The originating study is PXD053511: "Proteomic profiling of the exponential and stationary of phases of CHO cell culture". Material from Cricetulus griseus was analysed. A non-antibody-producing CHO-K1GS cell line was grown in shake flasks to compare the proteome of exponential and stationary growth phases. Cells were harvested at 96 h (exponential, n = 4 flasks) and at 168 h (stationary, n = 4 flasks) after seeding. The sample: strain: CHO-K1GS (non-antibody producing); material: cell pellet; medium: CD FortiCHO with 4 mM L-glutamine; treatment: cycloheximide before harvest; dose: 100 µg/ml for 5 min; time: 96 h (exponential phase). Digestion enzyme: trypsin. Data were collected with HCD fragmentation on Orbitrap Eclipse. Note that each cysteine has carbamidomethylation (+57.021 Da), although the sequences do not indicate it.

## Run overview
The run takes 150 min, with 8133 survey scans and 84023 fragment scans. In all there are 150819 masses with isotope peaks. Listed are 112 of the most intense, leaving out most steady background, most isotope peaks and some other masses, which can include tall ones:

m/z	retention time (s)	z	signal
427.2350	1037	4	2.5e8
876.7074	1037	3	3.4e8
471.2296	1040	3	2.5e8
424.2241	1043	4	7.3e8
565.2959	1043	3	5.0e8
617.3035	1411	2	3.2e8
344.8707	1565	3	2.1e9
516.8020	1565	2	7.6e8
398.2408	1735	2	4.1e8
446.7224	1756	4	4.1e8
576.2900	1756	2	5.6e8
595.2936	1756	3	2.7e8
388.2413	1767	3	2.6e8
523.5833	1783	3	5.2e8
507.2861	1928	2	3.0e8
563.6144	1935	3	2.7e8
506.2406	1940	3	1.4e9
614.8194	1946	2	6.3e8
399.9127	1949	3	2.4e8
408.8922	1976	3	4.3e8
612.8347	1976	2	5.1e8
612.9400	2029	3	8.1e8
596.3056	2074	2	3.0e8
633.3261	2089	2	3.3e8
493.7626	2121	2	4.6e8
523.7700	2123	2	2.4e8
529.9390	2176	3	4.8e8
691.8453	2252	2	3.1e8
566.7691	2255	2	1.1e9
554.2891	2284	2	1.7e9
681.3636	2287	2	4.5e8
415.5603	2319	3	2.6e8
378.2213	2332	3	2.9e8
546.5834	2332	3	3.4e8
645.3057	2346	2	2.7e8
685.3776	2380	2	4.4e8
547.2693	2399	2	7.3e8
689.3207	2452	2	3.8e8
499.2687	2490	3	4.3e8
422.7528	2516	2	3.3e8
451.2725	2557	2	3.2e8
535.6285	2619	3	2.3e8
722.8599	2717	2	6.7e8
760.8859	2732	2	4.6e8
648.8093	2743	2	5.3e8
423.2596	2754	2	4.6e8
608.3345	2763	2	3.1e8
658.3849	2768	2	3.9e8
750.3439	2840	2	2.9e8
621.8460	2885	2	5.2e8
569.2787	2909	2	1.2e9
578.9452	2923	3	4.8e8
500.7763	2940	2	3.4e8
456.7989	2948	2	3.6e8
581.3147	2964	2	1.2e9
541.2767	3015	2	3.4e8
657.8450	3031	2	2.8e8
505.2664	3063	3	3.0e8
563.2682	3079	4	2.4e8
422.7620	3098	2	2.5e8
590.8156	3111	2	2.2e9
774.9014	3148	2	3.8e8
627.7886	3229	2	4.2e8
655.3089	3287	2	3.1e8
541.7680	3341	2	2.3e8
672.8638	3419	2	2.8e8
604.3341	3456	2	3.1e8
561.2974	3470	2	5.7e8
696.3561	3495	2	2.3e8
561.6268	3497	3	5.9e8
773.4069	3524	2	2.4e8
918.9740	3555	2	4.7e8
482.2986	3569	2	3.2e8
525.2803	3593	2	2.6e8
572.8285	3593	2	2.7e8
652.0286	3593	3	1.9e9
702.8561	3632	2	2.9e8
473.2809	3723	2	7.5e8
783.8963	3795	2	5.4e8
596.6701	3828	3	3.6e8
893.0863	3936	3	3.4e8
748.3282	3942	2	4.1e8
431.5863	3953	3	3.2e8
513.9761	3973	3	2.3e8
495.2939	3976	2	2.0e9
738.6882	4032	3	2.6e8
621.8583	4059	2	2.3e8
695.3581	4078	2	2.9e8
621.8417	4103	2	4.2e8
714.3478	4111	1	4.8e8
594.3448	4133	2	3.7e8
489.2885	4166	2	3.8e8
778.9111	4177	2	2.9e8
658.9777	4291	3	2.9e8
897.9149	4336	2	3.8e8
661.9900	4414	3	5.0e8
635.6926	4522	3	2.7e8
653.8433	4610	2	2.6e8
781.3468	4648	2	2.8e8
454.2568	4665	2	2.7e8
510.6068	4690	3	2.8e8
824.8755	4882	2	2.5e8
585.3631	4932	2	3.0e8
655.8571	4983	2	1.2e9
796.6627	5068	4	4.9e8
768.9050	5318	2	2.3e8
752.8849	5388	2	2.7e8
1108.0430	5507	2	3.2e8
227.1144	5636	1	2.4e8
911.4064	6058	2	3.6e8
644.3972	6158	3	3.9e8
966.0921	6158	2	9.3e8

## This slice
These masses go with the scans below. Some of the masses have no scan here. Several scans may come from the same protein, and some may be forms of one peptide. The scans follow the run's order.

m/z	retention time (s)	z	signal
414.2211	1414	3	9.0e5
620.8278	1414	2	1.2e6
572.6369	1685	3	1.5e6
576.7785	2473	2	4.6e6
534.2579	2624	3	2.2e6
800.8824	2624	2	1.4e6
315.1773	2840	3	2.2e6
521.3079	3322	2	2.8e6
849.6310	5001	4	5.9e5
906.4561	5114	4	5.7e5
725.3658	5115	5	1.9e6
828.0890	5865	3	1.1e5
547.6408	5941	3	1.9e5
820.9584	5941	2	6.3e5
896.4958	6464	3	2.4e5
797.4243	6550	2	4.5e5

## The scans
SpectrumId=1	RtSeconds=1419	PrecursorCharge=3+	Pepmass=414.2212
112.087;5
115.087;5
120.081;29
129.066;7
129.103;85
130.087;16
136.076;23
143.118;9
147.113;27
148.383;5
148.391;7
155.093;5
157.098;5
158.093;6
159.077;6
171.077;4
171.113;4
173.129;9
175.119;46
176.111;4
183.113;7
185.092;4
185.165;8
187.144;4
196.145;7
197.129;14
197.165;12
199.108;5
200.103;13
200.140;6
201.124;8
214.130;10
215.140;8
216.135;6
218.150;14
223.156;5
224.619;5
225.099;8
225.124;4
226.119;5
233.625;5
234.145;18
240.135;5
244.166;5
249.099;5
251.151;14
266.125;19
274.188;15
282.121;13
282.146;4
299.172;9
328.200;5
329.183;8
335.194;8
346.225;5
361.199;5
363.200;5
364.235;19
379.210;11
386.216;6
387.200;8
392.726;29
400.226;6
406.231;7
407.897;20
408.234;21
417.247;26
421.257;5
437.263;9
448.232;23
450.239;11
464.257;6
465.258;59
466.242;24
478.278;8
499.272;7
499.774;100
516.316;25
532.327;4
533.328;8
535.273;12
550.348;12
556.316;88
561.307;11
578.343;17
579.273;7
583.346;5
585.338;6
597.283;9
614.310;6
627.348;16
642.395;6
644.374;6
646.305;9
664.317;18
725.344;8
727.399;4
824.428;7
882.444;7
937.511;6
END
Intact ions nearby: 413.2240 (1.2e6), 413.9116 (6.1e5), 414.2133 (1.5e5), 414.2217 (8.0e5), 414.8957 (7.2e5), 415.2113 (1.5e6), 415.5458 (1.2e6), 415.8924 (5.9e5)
Proposed peptides:
  HQISMQVAQAK (0.99)
Protein: 1-acyl-sn-glycerol-3-phosphate acyltransferase delta (Agpat4, G3HGQ9)
What each peak is:
y1+: 147.113
y2+: 218.150
y4+: 417.247
y5+: 516.316
y6+: 644.374
b2+: 266.125
b3+: 379.210
b4+: 466.242
b4++: 233.625
b5+: 597.283
b6+: 725.344
b8++: 448.232
y1-H2O+: 129.103
y1-NH3+: 130.087
y2-H2O+: 200.140
y2-NH3+: 201.124
y3-H2O+: 328.200
y3-NH3+: 329.183
y6-NH3+: 627.348
b2-NH3+: 249.099
b3-H2O+: 361.199
b4-H2O++: 224.619
b5-H2O+: 579.273
int. QVA: 299.172

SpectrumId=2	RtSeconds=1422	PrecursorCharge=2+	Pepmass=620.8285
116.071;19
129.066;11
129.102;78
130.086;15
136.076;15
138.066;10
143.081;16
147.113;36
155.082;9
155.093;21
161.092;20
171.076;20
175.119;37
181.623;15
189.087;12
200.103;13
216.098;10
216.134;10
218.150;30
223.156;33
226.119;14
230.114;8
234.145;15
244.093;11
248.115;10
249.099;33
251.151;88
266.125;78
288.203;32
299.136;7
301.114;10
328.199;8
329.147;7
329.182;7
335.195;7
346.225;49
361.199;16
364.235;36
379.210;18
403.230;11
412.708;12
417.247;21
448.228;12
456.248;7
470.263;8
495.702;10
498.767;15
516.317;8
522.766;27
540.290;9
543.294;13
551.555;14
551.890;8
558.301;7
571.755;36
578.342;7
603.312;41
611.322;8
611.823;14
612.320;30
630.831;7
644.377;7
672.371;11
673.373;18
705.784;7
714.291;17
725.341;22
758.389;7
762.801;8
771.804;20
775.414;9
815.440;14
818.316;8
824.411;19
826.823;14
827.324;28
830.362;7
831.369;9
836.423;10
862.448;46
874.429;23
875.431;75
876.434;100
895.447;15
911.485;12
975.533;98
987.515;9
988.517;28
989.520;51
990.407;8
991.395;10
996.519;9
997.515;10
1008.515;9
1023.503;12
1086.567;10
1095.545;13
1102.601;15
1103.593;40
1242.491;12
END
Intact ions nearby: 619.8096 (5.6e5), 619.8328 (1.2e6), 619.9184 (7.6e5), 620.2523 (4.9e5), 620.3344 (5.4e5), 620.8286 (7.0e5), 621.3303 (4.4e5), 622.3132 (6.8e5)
The same neutral mass as scan 1, at another charge and at about the same time. The peaks in common include scan 1's b3+, b6+, b8++, y1+, y2+, y4+, y5+ and y6+.
Proposed peptides:
  HQISMQVAQAK (0.99)
Protein: 1-acyl-sn-glycerol-3-phosphate acyltransferase delta (Agpat4, G3HGQ9)
What each peak is:
y1+: 147.113
y2+: 218.150
y4+: 417.247
y5+: 516.317
y6+: 644.377
y7+: 775.414
y8+: 862.448
y9+: 975.533
y10+: 1103.593
b2+: 266.125
b3+: 379.210
b6+: 725.341
b7+: 824.411
b7++: 412.708
b8+: 895.447
b8++: 448.228
b9+: 1023.503
y1-H2O+: 129.102
y1-NH3+: 130.086
y3-H2O+: 328.199
y3-NH3+: 329.182
y7-NH3+: 758.389
y10-NH3+: 1086.567
y10-H2O++: 543.294
b2-H2O+: 248.115
b2-NH3+: 249.099
b3-H2O+: 361.199
prec-H2O++: 611.823
prec-NH3++: 612.320

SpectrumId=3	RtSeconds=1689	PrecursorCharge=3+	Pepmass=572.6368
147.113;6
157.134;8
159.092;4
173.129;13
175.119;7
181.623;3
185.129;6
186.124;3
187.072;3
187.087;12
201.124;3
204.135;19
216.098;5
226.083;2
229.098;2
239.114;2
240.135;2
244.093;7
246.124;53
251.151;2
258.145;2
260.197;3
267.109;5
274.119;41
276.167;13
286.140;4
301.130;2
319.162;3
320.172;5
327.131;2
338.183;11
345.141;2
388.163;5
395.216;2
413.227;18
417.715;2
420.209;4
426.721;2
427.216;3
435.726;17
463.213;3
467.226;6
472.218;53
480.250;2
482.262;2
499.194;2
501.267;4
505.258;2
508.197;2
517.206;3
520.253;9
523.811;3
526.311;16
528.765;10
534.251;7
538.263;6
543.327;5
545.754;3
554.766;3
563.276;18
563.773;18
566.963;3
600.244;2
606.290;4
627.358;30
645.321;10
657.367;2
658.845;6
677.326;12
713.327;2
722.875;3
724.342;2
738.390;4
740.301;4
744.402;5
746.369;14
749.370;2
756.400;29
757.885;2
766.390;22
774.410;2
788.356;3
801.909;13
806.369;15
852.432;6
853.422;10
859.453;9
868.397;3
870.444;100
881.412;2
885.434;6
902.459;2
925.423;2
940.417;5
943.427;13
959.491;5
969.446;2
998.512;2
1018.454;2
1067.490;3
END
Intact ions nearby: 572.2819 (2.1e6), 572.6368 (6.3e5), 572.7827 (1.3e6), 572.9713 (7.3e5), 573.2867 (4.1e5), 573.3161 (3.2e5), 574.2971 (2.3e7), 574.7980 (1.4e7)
Proposed peptides:
  LASQTNRPVTDSLGEK (0.90)
Protein: Tubulin-specific chaperone D (Tbcd, A0A9J7GD53)
What each peak is:
y1+: 147.113
y7+: 749.370
y12++: 658.845
y13++: 722.875
y14++: 766.390
y15++: 801.909
b2+: 185.129
b5+: 501.267
y2-H2O+: 258.145
a2+: 157.134
prec-NH3+++: 566.963
Likely co-fragmented peptide: SWNETLHTR [z=2] - y1+ 175.119, b2+ 274.119, y2+ 276.167, b3+ 388.163, y3+ 413.227, b4+ 517.206, y4+ 526.311, y5+ 627.358, y6+ 756.400, b7+ 868.397, y7+ 870.444, b8+ 969.446

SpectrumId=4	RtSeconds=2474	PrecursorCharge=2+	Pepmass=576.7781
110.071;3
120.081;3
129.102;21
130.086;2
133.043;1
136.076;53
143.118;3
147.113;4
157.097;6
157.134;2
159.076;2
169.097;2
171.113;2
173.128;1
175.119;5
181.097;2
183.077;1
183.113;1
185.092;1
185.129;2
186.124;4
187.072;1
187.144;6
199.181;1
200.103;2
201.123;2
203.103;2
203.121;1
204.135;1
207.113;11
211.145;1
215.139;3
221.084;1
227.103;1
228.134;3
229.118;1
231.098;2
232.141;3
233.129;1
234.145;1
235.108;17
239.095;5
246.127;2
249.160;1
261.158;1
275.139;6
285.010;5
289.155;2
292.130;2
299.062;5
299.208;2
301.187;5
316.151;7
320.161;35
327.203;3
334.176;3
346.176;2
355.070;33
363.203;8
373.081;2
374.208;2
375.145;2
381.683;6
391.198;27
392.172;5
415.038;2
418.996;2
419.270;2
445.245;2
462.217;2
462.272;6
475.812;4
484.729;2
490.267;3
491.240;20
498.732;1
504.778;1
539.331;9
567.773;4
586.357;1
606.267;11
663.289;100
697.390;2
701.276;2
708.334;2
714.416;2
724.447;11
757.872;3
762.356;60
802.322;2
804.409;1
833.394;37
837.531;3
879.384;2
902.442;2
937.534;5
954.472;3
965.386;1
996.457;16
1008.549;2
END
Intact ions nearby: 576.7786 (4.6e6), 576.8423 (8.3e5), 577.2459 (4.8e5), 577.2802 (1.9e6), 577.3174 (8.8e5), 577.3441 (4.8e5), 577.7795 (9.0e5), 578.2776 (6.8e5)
Proposed peptides:
  GVYAVGDVCGR (0.99)
Protein: Glutathione reductase (Gsr, A0A3L7IJ87)
What each peak is:
y1+: 175.119
y2+: 232.141
y3+: 392.172
y4+: 491.240
y5+: 606.267
y6+: 663.289
y7+: 762.356
y7++: 381.683
y8+: 833.394
y9+: 996.457
y9++: 498.732
b2+: 157.097
b3+: 320.161
b4+: 391.198
b5+: 490.267
y3-NH3+: 375.145
a2+: 129.102
a4+: 363.203
a5+: 462.272
prec-H2O++: 567.773
int. AV-CO: 143.118
int. AV: 171.113
int. YA-CO: 207.113
int. AVG: 228.134
int. YA: 235.108
int. VYA: 334.176
imm C(cam): 133.043
imm Y: 136.076
Likely co-fragmented peptide: KPLTSNCTIQIATPGK [z=3] - y1+ 147.113, y2+ 204.135, y3+ 301.187, y6+ 586.357, y7+ 714.416, b8+ 902.442

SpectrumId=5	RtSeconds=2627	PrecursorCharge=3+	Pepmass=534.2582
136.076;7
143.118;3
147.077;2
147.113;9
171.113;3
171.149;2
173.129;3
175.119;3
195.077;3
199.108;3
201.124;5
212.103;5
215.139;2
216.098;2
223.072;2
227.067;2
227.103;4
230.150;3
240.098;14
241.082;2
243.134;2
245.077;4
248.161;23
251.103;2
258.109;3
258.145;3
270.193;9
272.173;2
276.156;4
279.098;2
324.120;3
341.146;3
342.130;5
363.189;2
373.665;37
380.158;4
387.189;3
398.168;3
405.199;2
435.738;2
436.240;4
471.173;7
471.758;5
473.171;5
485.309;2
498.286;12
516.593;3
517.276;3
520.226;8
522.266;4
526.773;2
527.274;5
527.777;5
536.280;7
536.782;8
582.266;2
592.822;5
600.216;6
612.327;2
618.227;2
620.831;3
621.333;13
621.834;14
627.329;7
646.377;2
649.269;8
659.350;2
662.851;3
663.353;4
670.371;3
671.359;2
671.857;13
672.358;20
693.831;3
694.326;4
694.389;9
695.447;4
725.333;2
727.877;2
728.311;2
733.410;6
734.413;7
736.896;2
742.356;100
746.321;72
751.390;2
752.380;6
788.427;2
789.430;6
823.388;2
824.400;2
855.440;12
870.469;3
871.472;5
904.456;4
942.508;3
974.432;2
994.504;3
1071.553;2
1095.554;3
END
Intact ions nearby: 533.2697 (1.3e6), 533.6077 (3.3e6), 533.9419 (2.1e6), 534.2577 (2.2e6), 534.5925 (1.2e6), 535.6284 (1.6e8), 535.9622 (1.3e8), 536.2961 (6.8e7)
Proposed peptides:
  RIPMEDIPEDEEK (0.99)
Protein: 1-acyl-sn-glycerol-3-phosphate acyltransferase delta (Agpat4, G3HGQ9)
What each peak is:
y1+: 147.113
y2+: 276.156
y3+: 405.199
y4+: 520.226
y5+: 649.269
y6+: 746.321
y6++: 373.665
y8+: 974.432
b2+: 270.193
b4+: 498.286
b5+: 627.329
b6+: 742.356
b7+: 855.440
y2-H2O+: 258.145
y3-H2O+: 387.189
y6-H2O+: 728.311
b3-H2O++: 175.119
b6-NH3+: 725.333
int. PE-CO: 199.108
int. ED-H2O: 227.067
int. PE: 227.103
int. ED: 245.077
int. PED-H2O: 324.120
int. PED: 342.130
int. PEDE: 471.173
int. PMED: 473.171
int. PEDEE: 600.216
Likely co-fragmented peptide: EQTGLEAHSLGLDTK [z=3] - y2+ 248.161, b2+ 258.109, y3+ 363.189, y6+ 646.377, y7+ 733.410, y8+ 870.469

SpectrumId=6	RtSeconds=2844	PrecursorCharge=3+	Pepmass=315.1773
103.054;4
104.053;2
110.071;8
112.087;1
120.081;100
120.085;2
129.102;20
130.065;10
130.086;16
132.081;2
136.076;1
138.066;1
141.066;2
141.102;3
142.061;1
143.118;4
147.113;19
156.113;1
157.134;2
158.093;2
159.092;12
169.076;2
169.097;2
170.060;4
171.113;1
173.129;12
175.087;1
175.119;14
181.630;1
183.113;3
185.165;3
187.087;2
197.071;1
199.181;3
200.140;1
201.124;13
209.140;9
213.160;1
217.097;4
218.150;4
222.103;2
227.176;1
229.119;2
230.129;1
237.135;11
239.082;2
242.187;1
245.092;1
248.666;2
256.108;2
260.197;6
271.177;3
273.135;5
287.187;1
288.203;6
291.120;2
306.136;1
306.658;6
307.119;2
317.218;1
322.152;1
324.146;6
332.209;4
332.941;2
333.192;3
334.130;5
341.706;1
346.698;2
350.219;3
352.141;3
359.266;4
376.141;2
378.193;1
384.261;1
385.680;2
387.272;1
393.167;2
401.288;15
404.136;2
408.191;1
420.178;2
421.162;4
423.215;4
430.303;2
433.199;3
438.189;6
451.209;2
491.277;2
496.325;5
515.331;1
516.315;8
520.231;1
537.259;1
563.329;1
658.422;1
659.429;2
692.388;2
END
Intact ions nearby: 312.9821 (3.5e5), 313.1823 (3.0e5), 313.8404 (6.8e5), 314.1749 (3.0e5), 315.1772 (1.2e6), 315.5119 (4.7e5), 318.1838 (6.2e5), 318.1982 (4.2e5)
Proposed peptides:
  FNWHVIK (0.98)
Protein: Glutathione reductase (Gsr, A0A3L7IJ87)
What each peak is:
y1+: 147.113
y2+: 260.197
y3+: 359.266
y4+: 496.325
y4++: 248.666
y5++: 341.706
y1-H2O+: 129.102
y1-NH3+: 130.086
y2-H2O+: 242.187
y5-NH3++: 333.192
b2-NH3+: 245.092
int. HVI: 350.219
int. WHV: 423.215
int. NWH: 438.189
int. NWHV: 537.259
imm H: 110.071
imm F: 120.081
imm W: 159.092

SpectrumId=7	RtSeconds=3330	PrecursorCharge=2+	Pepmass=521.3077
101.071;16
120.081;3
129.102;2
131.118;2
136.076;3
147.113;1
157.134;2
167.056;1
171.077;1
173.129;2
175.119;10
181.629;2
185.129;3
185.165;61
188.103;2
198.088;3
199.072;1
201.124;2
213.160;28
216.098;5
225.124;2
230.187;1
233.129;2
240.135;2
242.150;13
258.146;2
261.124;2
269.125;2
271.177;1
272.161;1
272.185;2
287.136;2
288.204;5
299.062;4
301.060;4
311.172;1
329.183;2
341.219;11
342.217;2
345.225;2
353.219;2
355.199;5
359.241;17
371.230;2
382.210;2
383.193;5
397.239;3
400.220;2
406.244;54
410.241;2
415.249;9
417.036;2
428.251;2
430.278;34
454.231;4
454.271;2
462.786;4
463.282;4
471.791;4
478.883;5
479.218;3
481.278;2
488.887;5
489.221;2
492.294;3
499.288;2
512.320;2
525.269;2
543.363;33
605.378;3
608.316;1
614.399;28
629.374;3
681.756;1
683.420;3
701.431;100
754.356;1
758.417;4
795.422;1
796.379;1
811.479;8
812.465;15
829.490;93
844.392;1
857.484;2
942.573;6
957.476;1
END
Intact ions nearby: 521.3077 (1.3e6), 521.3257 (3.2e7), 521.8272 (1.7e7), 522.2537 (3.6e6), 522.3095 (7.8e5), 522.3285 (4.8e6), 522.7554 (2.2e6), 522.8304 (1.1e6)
Proposed peptides:
  ALSVGAAPSLR (0.75)
  something else (0.25)
Protein: Glutathione reductase (Gsr, A0A3L7IJ87), if the peptide is right
What each peak is:
y1+: 175.119
y2+: 288.204
y9+: 857.484
b2+: 185.129
b3+: 272.161
b4+: 371.230
b5+: 428.251
b6+: 499.288
y2-NH3+: 271.177
b4-H2O+: 353.219
b5-H2O+: 410.241
b6-H2O+: 481.278
a2+: 157.134
Likely co-fragmented peptide: VLQSALAAIR [z=2] - b2+ 213.160, b3+ 341.219, y3+ 359.241, y4+ 430.278, y5+ 543.363, y6+ 614.399, y7+ 701.431, y8+ 829.490, y9+ 942.573

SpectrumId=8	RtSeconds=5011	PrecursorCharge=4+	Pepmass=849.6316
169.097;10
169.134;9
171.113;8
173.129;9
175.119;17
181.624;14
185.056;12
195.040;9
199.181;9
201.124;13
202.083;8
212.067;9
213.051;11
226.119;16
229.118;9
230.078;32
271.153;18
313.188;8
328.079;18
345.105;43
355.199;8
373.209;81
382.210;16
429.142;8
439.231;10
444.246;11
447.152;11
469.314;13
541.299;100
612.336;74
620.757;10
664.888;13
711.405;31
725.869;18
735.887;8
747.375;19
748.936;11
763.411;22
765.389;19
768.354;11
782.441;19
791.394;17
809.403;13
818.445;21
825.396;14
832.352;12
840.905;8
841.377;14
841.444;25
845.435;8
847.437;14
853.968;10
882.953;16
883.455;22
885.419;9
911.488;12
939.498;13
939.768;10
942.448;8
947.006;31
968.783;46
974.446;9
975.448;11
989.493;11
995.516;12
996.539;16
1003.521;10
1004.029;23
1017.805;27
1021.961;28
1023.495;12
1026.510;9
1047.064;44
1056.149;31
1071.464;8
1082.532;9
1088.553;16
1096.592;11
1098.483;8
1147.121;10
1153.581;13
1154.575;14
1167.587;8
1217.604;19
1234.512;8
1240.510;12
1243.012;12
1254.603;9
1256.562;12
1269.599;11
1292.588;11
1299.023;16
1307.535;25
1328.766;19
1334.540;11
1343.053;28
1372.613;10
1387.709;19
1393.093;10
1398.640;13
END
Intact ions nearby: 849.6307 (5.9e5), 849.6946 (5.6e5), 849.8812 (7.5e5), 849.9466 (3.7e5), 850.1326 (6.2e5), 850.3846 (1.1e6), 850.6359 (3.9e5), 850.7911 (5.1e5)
Proposed peptides:
  DNDFSYRPNMICSFLHENEDEAVAPAPEK (0.99)
Protein: Ribosome production factor 2 homolog (H671_2g6075, A0A061IHR8)
What each peak is:
y3+: 373.209
y4+: 444.246
y5+: 541.299
y5++: 271.153
y6+: 612.336
y7+: 711.405
y8+: 782.441
y9+: 911.488
y10+: 1026.510
y12+: 1269.599
y13+: 1398.640
y14++: 768.354
y18++: 1021.961
y23+++: 885.419
y24+++: 939.768
y25+++: 968.783
y26+++: 1017.805
y27+++: 1056.149
b2+: 230.078
b3+: 345.105
b10+: 1240.510
b10++: 620.757
b20++: 1243.012
b21++: 1307.535
b22++: 1343.053
y3-H2O+: 355.199
b2-H2O+: 212.067
b2-NH3+: 213.051
b3-NH3+: 328.079
b20-NH3++: 1234.512
b21-NH3++: 1299.023
b22-NH3++: 1334.540
a2+: 202.083
int. AP: 169.097
int. AV: 171.113

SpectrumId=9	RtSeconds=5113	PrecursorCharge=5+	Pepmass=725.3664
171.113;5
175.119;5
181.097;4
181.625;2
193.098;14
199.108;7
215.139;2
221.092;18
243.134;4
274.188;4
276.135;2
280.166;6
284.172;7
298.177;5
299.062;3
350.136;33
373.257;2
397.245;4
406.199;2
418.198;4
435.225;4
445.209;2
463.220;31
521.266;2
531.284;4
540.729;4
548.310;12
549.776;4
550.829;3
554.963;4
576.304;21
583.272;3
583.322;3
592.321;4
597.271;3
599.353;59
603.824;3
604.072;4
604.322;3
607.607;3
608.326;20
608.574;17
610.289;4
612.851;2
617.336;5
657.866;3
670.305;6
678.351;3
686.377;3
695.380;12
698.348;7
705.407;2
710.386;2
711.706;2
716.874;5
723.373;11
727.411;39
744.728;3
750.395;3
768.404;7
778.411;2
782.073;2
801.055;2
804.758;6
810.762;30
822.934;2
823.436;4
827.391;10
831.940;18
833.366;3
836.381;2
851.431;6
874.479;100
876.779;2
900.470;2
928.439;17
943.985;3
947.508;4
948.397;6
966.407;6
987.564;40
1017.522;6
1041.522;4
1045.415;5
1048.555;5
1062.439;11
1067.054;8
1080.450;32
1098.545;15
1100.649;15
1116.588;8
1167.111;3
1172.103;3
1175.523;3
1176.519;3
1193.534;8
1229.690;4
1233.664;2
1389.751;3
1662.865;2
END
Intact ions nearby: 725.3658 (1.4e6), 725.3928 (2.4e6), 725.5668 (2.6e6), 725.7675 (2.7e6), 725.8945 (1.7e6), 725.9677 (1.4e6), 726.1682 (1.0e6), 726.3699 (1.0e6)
Proposed peptides:
  EDSKLDYDNIPTVVFSHPPIGTVGLTEDEAVHK (0.99)
Protein: Glutathione reductase (Gsr, A0A3L7IJ87)
What each peak is:
y2+: 284.172
y5+: 583.322
y6+: 698.348
y7+: 827.391
y8+: 928.439
y9+: 1041.522
y9++: 521.266
y10+: 1098.545
y10++: 549.776
y13++: 678.351
y16+: 1662.865
y16++: 831.940
y16+++: 554.963
y17++: 900.470
y18++: 943.985
y19++: 1017.522
y20++: 1067.054
y20+++: 711.706
y21++: 1116.588
y21+++: 744.728
y22++: 1167.111
y22+++: 778.411
y23+++: 810.762
b8+: 966.407
b9+: 1080.450
b9++: 540.729
b10+: 1193.534
b10++: 597.271
y16-H2O++: 822.934
b6-H2O+: 670.305
b7-H2O+: 833.366
b8-H2O+: 948.397
b9-H2O+: 1062.439
b10-H2O+: 1175.523
int. PTV-H2O: 280.166
int. PTV: 298.177
int. PTVV: 397.245
y16-H2O++ isotope: 823.436
b10-H2O+ isotope: 1176.519
Likely co-fragmented peptide: GYELLFQPEVVR [z=2] - y1+ 175.119, b2+ 221.092, y2+ 274.188, b3+ 350.136, y3+ 373.257, b4+ 463.220, b5+ 576.304, y5+ 599.353, b6+ 723.373, y6+ 727.411, b7+ 851.431, y7+ 874.479, y8+ 987.564, y9+ 1100.649, y10+ 1229.690

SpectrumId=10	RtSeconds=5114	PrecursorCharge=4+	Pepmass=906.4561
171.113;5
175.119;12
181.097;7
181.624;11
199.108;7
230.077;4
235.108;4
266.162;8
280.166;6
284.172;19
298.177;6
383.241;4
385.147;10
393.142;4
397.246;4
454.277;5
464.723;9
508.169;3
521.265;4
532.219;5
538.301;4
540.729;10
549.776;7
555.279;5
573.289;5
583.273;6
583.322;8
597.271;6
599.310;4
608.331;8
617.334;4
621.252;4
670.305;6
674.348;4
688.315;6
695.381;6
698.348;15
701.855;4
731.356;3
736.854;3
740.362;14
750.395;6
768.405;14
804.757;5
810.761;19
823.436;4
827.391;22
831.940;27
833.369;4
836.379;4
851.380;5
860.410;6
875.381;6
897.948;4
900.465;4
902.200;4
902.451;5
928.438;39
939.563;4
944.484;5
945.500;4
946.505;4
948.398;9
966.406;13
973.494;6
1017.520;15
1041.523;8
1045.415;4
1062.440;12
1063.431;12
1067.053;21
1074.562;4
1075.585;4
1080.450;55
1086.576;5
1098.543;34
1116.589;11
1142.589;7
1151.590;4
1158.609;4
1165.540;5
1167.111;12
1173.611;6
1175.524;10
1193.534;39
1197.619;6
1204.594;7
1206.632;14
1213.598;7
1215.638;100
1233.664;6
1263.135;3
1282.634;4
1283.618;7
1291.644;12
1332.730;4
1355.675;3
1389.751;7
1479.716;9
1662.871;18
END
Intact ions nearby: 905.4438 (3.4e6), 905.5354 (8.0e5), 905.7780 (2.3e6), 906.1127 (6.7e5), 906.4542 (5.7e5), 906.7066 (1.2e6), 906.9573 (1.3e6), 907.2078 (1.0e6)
The same neutral mass as scan 9, at another charge and at about the same time. Shared peaks include scan 9's y16+, y16++, y17++, y19++, y20++, y21++, y22++ and y23+++.
Proposed peptides:
  EDSKLDYDNIPTVVFSHPPIGTVGLTEDEAVHK (0.99)
Protein: Glutathione reductase (Gsr, A0A3L7IJ87)
What each peak is:
y2+: 284.172
y3+: 383.241
y4+: 454.277
y5+: 583.322
y6+: 698.348
y7+: 827.391
y8+: 928.438
y8++: 464.723
y9+: 1041.523
y9++: 521.265
y10+: 1098.543
y10++: 549.776
y11+: 1197.619
y11++: 599.310
y13+: 1355.675
y16+: 1662.871
y16++: 831.940
y17++: 900.465
y19++: 1017.520
y20++: 1067.053
y21++: 1116.589
y22++: 1167.111
y23++: 1215.638
y23+++: 810.761
b5+: 573.289
b6+: 688.315
b7+: 851.380
b8+: 966.406
b9+: 1080.450
b9++: 540.729
b10+: 1193.534
b10++: 597.271
b22++: 1213.598
b23++: 1263.135
b24++: 1291.644
y2-H2O+: 266.162
y22-NH3++: 1158.609
y23-H2O++: 1206.632
b5-H2O+: 555.279
b6-H2O+: 670.305
b7-H2O+: 833.369
b8-H2O+: 948.398
b9-H2O+: 1062.440
b9-NH3+: 1063.431
b9-NH3++: 532.219
b10-H2O+: 1175.524
b13-H2O++: 736.854
b15-NH3++: 860.410
b22-H2O++: 1204.594
b24-H2O++: 1282.634
a10+: 1165.540
prec-NH3++++: 902.200
int. IG: 171.113
int. PT-H2O: 181.097
int. PT: 199.108
int. DN: 230.077
int. FS: 235.108
int. PTV-H2O: 280.166
int. PTV: 298.177
int. YDN: 393.142
int. PTVV: 397.246
int. DYDN: 508.169
prec-NH3++++ isotope: 902.451

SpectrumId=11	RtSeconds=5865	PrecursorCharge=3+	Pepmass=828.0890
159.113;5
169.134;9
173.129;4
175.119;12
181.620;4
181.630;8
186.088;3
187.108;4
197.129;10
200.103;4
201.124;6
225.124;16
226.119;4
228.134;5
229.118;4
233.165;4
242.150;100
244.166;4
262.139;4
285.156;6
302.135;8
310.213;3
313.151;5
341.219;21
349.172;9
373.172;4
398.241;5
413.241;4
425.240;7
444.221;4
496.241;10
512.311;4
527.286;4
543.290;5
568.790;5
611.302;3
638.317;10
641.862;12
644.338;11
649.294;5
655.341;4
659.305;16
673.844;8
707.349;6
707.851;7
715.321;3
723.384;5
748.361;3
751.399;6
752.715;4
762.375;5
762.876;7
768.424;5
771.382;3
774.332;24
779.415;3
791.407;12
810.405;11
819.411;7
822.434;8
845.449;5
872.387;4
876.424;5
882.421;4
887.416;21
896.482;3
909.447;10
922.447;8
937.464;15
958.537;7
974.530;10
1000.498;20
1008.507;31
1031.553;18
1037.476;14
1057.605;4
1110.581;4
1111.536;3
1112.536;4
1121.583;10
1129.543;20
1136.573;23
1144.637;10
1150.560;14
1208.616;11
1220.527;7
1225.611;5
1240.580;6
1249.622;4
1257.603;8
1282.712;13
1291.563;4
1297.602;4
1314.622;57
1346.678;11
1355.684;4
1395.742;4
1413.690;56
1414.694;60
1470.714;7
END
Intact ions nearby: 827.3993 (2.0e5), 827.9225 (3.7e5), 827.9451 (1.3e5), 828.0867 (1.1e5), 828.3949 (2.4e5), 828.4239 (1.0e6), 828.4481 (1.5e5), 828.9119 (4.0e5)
Proposed peptides:
  LFPHEVADVQPVLDMFTGQNPK (0.99)
Protein: Tubulin-specific chaperone D (Tbcd, A0A9J7GD53)
What each peak is:
y2+: 244.166
y5+: 543.290
y6+: 644.338
y7+: 791.407
y8+: 922.447
y9+: 1037.476
y10+: 1150.560
y11+: 1249.622
y12+: 1346.678
y12++: 673.844
b6+: 723.384
b8+: 909.447
b10+: 1136.573
b10++: 568.790
a2+: 233.165
Likely co-fragmented peptide: ALVEVLGPYEPLLSR [z=2] - y1+ 175.119, b4+ 413.241, b5+ 512.311, y8+ 974.530, y9+ 1031.553, y10+ 1144.637

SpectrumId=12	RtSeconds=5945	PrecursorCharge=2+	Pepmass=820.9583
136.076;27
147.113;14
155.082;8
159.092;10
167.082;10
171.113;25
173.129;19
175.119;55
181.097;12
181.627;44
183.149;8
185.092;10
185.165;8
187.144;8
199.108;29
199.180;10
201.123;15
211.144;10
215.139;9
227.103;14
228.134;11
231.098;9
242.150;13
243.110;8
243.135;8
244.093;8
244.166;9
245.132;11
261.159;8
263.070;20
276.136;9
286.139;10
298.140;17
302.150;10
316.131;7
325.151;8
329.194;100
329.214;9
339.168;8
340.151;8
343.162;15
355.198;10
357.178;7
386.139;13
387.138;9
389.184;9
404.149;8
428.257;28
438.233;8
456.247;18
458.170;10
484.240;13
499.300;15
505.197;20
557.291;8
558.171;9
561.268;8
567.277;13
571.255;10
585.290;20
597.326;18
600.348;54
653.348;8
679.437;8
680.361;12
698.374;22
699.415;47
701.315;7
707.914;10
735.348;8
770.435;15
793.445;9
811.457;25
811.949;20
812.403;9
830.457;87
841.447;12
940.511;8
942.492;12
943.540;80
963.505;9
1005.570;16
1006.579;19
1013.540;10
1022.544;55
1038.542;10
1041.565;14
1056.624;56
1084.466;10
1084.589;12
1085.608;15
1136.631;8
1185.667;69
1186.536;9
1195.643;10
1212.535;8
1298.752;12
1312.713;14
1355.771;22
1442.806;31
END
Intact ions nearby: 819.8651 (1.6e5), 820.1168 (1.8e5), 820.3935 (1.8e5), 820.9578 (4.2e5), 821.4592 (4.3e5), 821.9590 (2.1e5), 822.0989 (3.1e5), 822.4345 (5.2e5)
Proposed peptides:
  TPSGLELLMVTAVPGR (0.99)
Protein: Glutathione reductase (Gsr, A0A3L7IJ87)
What each peak is:
y1+: 175.119
y3+: 329.194
y5+: 499.300
y6+: 600.348
y7+: 699.415
y8+: 830.457
y9+: 943.540
y10+: 1056.624
y11+: 1185.667
y12+: 1298.752
y13+: 1355.771
y14+: 1442.806
y15++: 770.435
b2+: 199.108
b3+: 286.139
b4+: 343.162
b5+: 456.247
b6+: 585.290
b7+: 698.374
b8+: 811.457
b9+: 942.492
b10+: 1041.565
b13+: 1312.713
b2-H2O+: 181.097
b4-H2O+: 325.151
b5-H2O+: 438.233
b6-H2O+: 567.277
b7-H2O+: 680.361
b8-H2O+: 793.445
b12-H2O+: 1195.643
a2+: 171.113
a6+: 557.291
prec-H2O++: 811.949
int. PG: 155.082
int. PS-H2O: 167.082
int. VT-CO: 173.129
int. PS: 185.092
int. VT: 201.123
int. LE-CO: 215.139
int. LE: 243.135
int. LM: 245.132
int. PSGL: 355.198
int. PSGLE: 484.240
int. PSGLEL: 597.326

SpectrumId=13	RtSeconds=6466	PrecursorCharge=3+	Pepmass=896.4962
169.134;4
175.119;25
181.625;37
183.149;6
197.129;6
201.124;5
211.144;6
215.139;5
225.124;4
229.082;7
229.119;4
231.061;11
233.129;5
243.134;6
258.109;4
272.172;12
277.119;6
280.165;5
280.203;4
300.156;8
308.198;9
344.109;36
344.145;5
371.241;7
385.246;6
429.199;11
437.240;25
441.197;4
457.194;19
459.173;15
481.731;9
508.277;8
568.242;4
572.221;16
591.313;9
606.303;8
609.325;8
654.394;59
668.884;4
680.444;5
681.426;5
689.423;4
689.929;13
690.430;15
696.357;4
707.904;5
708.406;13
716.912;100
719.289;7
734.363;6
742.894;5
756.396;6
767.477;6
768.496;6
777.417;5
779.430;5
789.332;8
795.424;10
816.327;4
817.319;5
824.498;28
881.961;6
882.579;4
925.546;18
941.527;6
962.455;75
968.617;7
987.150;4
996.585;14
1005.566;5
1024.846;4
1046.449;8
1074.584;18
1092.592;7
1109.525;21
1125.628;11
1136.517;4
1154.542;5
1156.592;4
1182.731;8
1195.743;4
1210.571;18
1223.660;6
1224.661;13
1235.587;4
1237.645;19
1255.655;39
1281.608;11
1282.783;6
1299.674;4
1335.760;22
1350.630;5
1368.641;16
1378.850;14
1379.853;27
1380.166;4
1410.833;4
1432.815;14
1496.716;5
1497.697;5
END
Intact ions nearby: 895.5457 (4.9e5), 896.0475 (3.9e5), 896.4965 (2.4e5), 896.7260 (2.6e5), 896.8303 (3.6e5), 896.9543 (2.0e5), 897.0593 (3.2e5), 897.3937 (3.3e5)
Proposed peptides:
  VPEPLTASPLSYPPLEATGLPSVVPR (0.99)
Protein: Vacuolar protein sorting 37B (Vps37b, A0A8C2LRA7)
What each peak is:
y1+: 175.119
y2+: 272.172
y3+: 371.241
y6+: 654.394
y7+: 767.477
y8+: 824.498
y9+: 925.546
y10+: 996.585
y11+: 1125.628
y13+: 1335.760
y14+: 1432.815
y14++: 716.912
b2+: 197.129
b8+: 795.424
b10+: 1005.566
b11+: 1092.592
b12+: 1255.655
y14-H2O++: 707.904
b8-H2O+: 777.417
b11-H2O+: 1074.584
b12-H2O+: 1237.645
a2+: 169.134
int. PPL: 308.198
int. PEPL: 437.240
int. PPLEA: 508.277
int. PEPLTA: 609.325

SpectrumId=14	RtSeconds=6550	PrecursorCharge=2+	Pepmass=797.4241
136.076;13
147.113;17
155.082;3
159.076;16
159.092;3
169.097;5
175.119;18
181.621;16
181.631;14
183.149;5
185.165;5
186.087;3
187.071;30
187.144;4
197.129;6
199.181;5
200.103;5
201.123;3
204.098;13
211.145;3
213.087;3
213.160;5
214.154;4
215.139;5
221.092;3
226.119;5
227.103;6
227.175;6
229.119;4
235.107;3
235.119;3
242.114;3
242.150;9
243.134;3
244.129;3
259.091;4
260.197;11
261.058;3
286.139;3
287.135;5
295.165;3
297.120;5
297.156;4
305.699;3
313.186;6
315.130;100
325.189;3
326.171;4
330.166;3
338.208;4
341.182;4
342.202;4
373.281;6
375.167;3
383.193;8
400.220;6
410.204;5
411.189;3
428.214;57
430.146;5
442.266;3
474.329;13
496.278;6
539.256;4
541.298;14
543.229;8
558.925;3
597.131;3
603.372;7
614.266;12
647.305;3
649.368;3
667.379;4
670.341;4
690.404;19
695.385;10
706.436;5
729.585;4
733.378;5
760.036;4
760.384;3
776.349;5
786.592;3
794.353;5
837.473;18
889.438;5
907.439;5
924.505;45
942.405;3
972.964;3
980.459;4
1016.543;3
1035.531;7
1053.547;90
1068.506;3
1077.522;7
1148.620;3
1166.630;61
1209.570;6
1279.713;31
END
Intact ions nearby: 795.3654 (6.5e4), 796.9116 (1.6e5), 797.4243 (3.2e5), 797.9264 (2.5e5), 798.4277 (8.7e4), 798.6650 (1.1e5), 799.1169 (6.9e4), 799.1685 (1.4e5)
Proposed peptides:
  DAQLLESFSETLLK (0.99)
Protein: Tubulin-specific chaperone D (Tbcd, A0A9J7GD53)
What each peak is:
y1+: 147.113
y2+: 260.197
y3+: 373.281
y4+: 474.329
y5+: 603.372
y6+: 690.404
y7+: 837.473
y8+: 924.505
y9+: 1053.547
y10+: 1166.630
y11+: 1279.713
b2+: 187.071
b3+: 315.130
b4+: 428.214
b5+: 541.298
b6+: 670.341
y9-H2O+: 1035.531
y10-H2O+: 1148.620
y12-H2O++: 695.385
b3-H2O+: 297.120
b4-H2O+: 410.204
b4-NH3+: 411.189
a2+: 159.076
a3+: 287.135
a4+: 400.220
int. TL-CO: 187.144
int. TL-H2O: 197.129
int. LL-CO: 199.181
int. AQ: 200.103
int. QL-CO: 214.154
int. TL: 215.139
int. LL: 227.175
int. SF: 235.107
int. QL: 242.150
int. LE: 243.134
int. AQL: 313.186
int. LES: 330.166

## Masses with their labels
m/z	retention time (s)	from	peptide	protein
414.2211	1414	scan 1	HQISMQVAQAK	Agpat4
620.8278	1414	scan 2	HQISMQVAQAK	Agpat4
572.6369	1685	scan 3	LASQTNRPVTDSLGEK	Tbcd
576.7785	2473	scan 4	GVYAVGDVCGR	Gsr
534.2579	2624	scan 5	RIPMEDIPEDEEK	Agpat4
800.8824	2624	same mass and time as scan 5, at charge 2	RIPMEDIPEDEEK	Agpat4
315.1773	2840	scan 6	FNWHVIK	Gsr
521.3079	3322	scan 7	ALSVGAAPSLR (uncertain)	Gsr, if the peptide is right
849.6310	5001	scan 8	DNDFSYRPNMICSFLHENEDEAVAPAPEK	Ribosome production factor 2 homolog (A0A061IHR8)
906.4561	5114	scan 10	EDSKLDYDNIPTVVFSHPPIGTVGLTEDEAVHK	Gsr
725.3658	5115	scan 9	EDSKLDYDNIPTVVFSHPPIGTVGLTEDEAVHK	Gsr
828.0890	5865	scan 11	LFPHEVADVQPVLDMFTGQNPK	Tbcd
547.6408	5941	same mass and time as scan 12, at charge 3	TPSGLELLMVTAVPGR	Gsr
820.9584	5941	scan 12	TPSGLELLMVTAVPGR	Gsr
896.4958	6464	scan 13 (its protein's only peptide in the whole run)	VPEPLTASPLSYPPLEATGLPSVVPR	Vps37b (rests on one peptide)
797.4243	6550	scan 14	DAQLLESFSETLLK	Tbcd

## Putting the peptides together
- Scans 1, 2 and 5: 2 peptides of 1-acyl-sn-glycerol-3-phosphate acyltransferase delta (Agpat4, G3HGQ9). These scans cover residues 185-195 and 257-269 of its 378 residues.
- Scans 3, 11 and 14: 3 peptides of Tubulin-specific chaperone D (Tbcd, A0A9J7GD53). These scans cover residues 130-151, 646-661 and 1027-1040 of its 1205 residues.
- Scans 4, 6, 9, 10 and 12: 4 peptides of Glutathione reductase (Gsr, A0A3L7IJ87). These scans cover residues 114-120, 277-292, 345-355 and 378-410 of its 498 residues. Scan 7 may belong here too.